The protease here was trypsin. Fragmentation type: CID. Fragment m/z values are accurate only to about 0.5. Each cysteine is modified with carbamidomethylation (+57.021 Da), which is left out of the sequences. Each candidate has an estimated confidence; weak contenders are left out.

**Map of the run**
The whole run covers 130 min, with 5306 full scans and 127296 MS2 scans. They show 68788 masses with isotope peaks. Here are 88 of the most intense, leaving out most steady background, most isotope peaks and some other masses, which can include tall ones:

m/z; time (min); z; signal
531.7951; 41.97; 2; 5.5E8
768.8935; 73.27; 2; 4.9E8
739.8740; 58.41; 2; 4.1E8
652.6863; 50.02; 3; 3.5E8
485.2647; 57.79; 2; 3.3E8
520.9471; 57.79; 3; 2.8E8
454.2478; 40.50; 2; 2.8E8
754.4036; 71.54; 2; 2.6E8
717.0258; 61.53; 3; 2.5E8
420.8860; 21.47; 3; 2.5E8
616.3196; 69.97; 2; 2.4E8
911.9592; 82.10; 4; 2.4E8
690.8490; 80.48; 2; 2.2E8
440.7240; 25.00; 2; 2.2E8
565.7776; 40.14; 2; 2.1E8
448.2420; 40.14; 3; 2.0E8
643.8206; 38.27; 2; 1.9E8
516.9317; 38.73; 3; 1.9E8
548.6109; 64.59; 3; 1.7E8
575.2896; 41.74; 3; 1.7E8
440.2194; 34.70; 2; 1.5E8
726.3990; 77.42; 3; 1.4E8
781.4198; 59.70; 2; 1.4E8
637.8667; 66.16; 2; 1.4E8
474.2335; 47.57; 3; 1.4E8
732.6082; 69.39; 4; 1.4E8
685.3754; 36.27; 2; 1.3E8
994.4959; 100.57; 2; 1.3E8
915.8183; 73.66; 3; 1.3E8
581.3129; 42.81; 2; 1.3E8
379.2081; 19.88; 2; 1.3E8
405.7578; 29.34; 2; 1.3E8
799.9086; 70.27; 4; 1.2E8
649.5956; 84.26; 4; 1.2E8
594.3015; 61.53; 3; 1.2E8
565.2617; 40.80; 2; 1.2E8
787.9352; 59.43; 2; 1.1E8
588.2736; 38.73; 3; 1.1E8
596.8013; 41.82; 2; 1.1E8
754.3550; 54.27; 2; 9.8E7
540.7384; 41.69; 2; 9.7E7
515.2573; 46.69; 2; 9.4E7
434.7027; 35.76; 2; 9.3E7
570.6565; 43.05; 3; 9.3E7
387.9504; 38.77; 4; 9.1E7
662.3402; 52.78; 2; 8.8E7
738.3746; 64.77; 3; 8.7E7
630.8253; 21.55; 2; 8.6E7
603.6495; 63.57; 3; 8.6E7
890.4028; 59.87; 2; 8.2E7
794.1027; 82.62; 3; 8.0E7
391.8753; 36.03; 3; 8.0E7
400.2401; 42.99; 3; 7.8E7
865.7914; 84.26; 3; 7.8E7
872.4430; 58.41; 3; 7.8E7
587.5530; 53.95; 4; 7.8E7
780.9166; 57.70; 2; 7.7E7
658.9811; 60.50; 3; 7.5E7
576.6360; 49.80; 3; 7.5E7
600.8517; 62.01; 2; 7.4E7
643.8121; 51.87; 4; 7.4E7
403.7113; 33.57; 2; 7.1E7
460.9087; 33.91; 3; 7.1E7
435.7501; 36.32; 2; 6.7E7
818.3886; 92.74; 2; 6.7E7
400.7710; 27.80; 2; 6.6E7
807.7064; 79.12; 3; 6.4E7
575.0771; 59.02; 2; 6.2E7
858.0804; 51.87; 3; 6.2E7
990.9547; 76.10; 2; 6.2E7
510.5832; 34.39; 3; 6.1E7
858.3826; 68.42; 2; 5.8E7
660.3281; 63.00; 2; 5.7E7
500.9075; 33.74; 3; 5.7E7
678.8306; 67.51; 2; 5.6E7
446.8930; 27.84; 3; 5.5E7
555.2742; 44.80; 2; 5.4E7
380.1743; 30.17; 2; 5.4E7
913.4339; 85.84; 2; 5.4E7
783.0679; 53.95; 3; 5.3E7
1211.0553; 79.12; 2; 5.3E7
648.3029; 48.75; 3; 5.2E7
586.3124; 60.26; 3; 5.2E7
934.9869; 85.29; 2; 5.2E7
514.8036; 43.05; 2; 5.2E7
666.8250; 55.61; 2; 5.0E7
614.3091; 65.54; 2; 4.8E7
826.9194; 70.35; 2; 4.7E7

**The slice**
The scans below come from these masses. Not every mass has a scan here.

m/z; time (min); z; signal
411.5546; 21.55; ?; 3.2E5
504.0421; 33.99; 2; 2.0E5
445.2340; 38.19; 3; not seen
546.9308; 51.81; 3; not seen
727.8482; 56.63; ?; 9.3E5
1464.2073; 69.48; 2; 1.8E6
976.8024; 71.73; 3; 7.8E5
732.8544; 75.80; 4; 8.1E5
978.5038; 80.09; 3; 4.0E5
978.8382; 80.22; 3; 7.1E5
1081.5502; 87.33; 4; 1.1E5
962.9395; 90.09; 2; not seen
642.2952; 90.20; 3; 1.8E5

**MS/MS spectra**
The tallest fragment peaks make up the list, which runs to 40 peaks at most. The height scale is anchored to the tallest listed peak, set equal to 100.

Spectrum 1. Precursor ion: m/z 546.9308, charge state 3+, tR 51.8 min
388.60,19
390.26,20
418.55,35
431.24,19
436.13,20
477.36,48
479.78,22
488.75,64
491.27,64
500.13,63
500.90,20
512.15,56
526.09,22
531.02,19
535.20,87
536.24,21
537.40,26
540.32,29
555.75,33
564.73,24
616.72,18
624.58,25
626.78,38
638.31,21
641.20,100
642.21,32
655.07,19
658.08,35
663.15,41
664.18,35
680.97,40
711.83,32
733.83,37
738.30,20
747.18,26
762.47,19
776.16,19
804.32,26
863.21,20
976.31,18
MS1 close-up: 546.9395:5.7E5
ID: TALENFSRALEQME - 80%; SFNYEQTKAFEFK - 15%
More than one peptide fits the precursor and some of the fragments.
Fragment matches under the best match:
mz,ion
555.75,y(9)^2+
616.72,b(11)^2+
680.97,b(12)^2+
733.83,y(12)^2+

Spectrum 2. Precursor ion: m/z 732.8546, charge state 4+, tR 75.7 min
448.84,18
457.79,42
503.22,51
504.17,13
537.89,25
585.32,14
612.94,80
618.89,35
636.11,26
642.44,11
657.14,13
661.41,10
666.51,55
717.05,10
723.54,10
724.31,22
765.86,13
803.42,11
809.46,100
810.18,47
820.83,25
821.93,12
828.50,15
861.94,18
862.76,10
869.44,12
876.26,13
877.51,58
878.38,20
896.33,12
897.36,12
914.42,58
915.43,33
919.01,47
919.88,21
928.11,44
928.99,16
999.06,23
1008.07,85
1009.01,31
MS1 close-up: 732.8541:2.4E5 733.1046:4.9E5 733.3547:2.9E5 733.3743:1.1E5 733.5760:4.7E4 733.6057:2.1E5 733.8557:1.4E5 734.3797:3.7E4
ID: AGHPFMWN(+0.98)EHLGYVLTCPSNLGTGLR - 55%; another sequence or form - 45%
Fragment matches:
mz,ion
457.79,y(9)^2+
503.22,y(5)
504.17,y(5) isotope
537.89,y(10)^2+
661.41,b(11)^2+
809.46,b(21)^3+ or b(7)-18
820.83,b(14)^2+
877.51,b(15)^2+
914.42,y(9)
915.43,y(9) isotope
919.01,b(25)^3+ or b(16)-18^2+
928.11,b(16)^2+
999.06,b(17)-18^2+
1008.07,b(17)^2+

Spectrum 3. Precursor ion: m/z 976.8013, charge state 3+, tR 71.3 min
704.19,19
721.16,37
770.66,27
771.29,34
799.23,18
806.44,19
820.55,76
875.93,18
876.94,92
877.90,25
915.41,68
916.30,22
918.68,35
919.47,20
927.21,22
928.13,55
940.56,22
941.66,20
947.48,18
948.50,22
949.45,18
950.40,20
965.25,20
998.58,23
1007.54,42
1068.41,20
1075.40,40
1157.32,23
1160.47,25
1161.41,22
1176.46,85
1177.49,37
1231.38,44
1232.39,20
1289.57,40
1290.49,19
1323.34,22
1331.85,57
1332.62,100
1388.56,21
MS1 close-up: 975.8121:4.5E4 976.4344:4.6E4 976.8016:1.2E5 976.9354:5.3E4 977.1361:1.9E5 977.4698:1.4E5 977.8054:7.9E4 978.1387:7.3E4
ID: AGHPFMWNEHLGYVLTCPSN(+0.98)LGTGLR - 80%; another sequence or form - 20%
Fragment matches:
mz,ion
771.29,b(13)^2+
820.55,b(14)^2+
876.94,b(15)^2+
915.41,y(9)
916.30,y(9) isotope
927.21,b(16)^2+
998.58,b(17)-18^2+
1007.54,b(17)^2+
1075.40,y(10)
1157.32,b(20)^2+
1176.46,y(11)
1177.49,y(11) isotope
1289.57,y(12)
1290.49,y(12) isotope
1332.62,y(23)^2+
1388.56,y(13)

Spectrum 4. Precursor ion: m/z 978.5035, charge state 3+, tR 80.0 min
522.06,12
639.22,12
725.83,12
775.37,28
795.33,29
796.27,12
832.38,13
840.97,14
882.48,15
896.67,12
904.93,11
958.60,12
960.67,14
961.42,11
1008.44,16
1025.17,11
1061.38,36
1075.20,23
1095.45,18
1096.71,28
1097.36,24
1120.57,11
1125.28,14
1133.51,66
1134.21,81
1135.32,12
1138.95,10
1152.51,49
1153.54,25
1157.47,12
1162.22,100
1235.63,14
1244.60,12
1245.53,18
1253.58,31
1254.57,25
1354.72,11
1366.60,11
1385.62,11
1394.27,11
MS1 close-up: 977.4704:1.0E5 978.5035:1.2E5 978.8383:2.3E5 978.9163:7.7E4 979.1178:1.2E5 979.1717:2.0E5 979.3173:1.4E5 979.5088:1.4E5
ID: EPPSFVQKPDPMDVLTGSNVTFTSIVK - 90%
Fragment matches:
mz,ion
639.22,b(6)-18
725.83,b(13)-18^2+
775.37,b(14)-18^2+
795.33,y(7)
796.27,y(7) isotope
840.97,b(15)^2+
882.48,b(16)-18^2+
904.93,y(17)^2+
1008.44,y(9)
1061.38,b(20)-18^2+ or b(20)-17^2+
1075.20,y(20)^2+
1095.45,y(10)
1120.57,b(21)^2+
1138.95,y(21)^2+
1152.51,y(11)
1153.54,y(11) isotope
1235.63,b(23)-18^2+ or y(12)-18
1244.60,b(23)^2+
1253.58,y(12)
1254.57,y(12) isotope
1366.60,y(13)
1385.62,b(26)-17^2+ or b(26)-18^2+
1394.27,b(26)^2+

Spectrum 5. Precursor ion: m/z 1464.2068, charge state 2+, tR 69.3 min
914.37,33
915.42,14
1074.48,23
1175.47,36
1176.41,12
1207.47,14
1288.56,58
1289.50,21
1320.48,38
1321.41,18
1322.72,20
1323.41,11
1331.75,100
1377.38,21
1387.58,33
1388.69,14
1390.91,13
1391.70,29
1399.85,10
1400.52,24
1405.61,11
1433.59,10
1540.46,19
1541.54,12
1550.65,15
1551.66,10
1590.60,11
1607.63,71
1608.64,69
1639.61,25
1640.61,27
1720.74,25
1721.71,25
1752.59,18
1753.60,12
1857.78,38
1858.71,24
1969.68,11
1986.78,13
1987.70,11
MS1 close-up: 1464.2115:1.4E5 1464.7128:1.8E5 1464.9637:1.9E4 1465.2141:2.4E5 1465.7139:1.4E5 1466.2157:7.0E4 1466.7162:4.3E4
ID: AGHPFMWNEHLGYVLTCPSNLGTGLR - 90%
Fragment matches:
mz,ion
914.37,y(9)
915.42,y(9) isotope
1074.48,y(10)
1175.47,y(11)
1176.41,y(11) isotope
1207.47,b(10)
1288.56,y(12)
1289.50,y(12) isotope
1320.48,b(11)
1321.41,b(11) isotope
1322.72,y(23)-18^2+
1331.75,y(23)^2+
1377.38,b(12)
1387.58,y(13)
1388.69,y(13) isotope
1400.52,y(24)^2+
1540.46,b(13)
1541.54,b(13) isotope
1550.65,y(14)
1551.66,y(14) isotope
1590.60,y(15)-17
1607.63,y(15)
1608.64,y(15) isotope
1639.61,b(14)
1640.61,b(14) isotope
1720.74,y(16)
1721.71,y(16) isotope
1752.59,b(15)
1753.60,b(15) isotope
1857.78,y(17)
1858.71,y(17) isotope
1986.78,y(18)
1987.70,y(18) isotope

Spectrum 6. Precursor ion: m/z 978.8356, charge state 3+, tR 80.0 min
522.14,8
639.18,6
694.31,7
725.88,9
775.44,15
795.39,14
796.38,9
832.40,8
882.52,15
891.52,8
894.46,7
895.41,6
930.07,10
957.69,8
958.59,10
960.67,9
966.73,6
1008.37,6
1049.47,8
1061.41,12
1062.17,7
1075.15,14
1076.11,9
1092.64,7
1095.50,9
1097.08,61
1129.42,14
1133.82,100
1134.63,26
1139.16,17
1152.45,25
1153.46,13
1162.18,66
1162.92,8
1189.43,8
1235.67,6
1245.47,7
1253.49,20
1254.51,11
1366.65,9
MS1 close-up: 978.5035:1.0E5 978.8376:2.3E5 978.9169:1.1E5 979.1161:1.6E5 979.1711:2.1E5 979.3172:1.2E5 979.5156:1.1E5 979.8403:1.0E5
ID: EPPSFVQKPDPMDVLTGSNVTFTSIVK as its M+1 isotope - 90%
Fragment matches:
mz,ion
639.18,b(6)-18
694.31,y(6)
725.88,b(13)-18^2+
775.44,b(14)-18^2+
795.39,y(7)
796.38,y(7) isotope
832.40,b(15)-17^2+ or b(15)-18^2+
882.52,b(16)-18^2+
891.52,b(16)^2+
894.46,y(8)
1008.37,y(9)
1061.41,b(20)-17^2+ or b(20)-18^2+
1075.15,y(20)^2+
1095.50,y(10)
1139.16,y(21)^2+
1152.45,y(11)
1153.46,y(11) isotope
1253.49,y(12)
1254.51,y(12) isotope
1366.65,y(13)

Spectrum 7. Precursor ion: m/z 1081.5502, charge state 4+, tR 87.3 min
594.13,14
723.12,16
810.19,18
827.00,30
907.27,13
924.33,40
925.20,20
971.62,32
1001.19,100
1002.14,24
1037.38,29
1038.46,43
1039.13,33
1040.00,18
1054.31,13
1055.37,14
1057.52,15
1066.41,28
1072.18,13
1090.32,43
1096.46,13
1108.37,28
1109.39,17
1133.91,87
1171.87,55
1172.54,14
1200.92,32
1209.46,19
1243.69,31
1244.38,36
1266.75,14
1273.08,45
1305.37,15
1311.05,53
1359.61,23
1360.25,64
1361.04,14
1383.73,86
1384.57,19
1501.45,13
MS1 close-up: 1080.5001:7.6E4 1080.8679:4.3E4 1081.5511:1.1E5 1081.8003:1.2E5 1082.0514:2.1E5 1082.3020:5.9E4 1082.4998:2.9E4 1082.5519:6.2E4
ID: RAALPSHVVTMLDNFPTNLHPMSQLSAAITALNSESNFAR as its M+1 isotope - 50%; RAALPSHVVTMLDNFPTN(+0.98)LHPMSQLSAAITALNSESNFAR - 15%; RAALPSHVVTMLDN(+0.98)FPTNLHPMSQLSAAITALNSESNFAR - 5%; another sequence or form - 30%
Fragment matches under the best match:
mz,ion
594.13,y(5)
723.12,y(6)
810.19,y(7)
827.00,b(15)^2+
907.27,y(8)-17
924.33,y(8)
925.20,y(8) isotope
1001.19,b(28)^3+
1037.38,y(9)
1038.46,b(29)^3+
1054.31,y(20)^2+
1072.18,b(30)^3+
1108.37,y(10)
1109.39,y(10) isotope
1133.91,b(32)^3+
1171.87,b(33)^3+
1200.92,b(34)^3+
1209.46,y(11)
1243.69,b(35)^3+
1359.61,b(38)^3+ or y(38)-18^3+

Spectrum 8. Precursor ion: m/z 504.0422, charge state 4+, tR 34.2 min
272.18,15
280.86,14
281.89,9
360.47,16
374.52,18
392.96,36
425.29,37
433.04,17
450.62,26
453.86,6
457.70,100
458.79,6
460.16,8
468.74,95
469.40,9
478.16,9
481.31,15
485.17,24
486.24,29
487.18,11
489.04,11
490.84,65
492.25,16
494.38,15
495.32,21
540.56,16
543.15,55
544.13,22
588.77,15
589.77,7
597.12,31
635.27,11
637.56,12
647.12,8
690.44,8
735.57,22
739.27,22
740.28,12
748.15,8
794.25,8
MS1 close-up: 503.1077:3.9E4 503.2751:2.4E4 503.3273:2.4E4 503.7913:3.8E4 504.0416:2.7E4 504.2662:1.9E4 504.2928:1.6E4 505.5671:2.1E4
ID: VVTKPKEEAPPPPVPEVAK as its M+1 isotope - 65%; another sequence or form - 35%
Fragment matches:
mz,ion
272.18,a(3) or y(5)^2+
392.96,b(11)^3+
425.29,b(12)^3+
457.70,b(13)^3+
490.84,b(14)^3+
492.25,b(9)^2+
540.56,b(10)^2+
543.15,y(5)
544.13,y(5) isotope
588.77,b(11)^2+
637.56,b(12)^2+
735.57,b(14)^2+ or y(14)-18^2+
739.27,y(7)
740.28,y(7) isotope

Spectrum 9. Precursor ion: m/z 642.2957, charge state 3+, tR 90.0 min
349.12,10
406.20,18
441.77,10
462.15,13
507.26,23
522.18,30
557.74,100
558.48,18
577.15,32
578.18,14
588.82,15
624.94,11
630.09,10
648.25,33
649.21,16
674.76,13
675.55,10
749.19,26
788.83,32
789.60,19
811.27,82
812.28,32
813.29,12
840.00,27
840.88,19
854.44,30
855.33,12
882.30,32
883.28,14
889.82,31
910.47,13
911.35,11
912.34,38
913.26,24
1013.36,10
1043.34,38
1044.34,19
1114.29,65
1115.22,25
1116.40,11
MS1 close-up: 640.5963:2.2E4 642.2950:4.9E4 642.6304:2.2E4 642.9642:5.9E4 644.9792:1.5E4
ID: LDEDYLYMAYADIMAK - 99%
Fragment matches:
mz,ion
349.12,y(3)
406.20,y(7)^2+
441.77,y(8)^2+
462.15,y(4)
507.26,y(9)^2+
522.18,b(8)^2+
557.74,b(9)^2+
577.15,y(5)
578.18,y(5) isotope
588.82,y(10)^2+
648.25,y(6)
649.21,y(6) isotope
674.76,b(11)^2+
749.19,b(6)
788.83,b(13)^2+
811.27,y(7)
812.28,y(7) isotope
840.00,y(14)-18^2+
854.44,b(14)^2+
882.30,y(8)
883.28,y(8) isotope
889.82,b(15)^2+
912.34,b(7)
913.26,b(7) isotope
1013.36,y(9)
1043.34,b(8)
1044.34,b(8) isotope
1114.29,b(9)
1115.22,b(9) isotope

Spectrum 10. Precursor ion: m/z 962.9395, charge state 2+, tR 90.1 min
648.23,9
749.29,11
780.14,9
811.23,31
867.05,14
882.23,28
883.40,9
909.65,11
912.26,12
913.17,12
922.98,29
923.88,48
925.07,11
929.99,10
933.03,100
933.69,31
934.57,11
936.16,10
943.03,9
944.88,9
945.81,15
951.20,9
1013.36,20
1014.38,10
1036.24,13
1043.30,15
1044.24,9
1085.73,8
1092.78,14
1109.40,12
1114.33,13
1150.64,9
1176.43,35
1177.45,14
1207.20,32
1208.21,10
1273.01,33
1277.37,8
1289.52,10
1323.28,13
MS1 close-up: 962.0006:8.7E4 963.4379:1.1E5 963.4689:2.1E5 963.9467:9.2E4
The same neutral mass as scan 9, at another charge and at about the same time. The peaks in common include scan 9's b(6), b(7), b(8), b(9), y(6), y(7), y(8) and y(9).
ID: LDEDYLYMAYADIMAK - 90%
Fragment matches:
mz,ion
648.23,y(6)
749.29,b(6)
811.23,y(7)
882.23,y(8)
883.40,y(8) isotope
912.26,b(7)
1013.36,y(9)
1014.38,y(9) isotope
1043.30,b(8)
1044.24,b(8) isotope
1114.33,b(9)
1176.43,y(10)
1177.45,y(10) isotope
1277.37,b(10)
1289.52,y(11)

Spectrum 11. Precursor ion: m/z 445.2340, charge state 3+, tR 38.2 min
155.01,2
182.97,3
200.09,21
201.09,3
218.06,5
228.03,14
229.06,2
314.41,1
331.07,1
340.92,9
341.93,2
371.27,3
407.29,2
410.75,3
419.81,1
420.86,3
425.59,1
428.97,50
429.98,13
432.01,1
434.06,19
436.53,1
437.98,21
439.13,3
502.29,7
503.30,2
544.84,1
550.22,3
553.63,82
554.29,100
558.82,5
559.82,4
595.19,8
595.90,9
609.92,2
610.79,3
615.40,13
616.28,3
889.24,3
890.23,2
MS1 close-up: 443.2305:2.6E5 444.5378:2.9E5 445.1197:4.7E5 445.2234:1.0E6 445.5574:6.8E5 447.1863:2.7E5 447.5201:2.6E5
ID: unidentified

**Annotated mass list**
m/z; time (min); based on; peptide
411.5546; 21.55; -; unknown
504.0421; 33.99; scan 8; VVTKPKEEAPPPPVPEVAK as its M+1 isotope (uncertain)
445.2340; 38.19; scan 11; unknown
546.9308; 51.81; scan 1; TALENFSRALEQME (uncertain)
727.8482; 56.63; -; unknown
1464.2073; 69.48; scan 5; AGHPFMWNEHLGYVLTCPSNLGTGLR
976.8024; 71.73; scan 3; AGHPFMWNEHLGYVLTCPSN(+0.98)LGTGLR (uncertain)
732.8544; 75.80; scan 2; AGHPFMWN(+0.98)EHLGYVLTCPSNLGTGLR (uncertain)
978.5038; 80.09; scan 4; EPPSFVQKPDPMDVLTGSNVTFTSIVK
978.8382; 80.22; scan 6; EPPSFVQKPDPMDVLTGSNVTFTSIVK as its M+1 isotope
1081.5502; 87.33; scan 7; RAALPSHVVTMLDNFPTNLHPMSQLSAAITALNSESNFAR as its M+1 isotope (uncertain)
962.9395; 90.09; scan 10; LDEDYLYMAYADIMAK
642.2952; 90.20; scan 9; LDEDYLYMAYADIMAK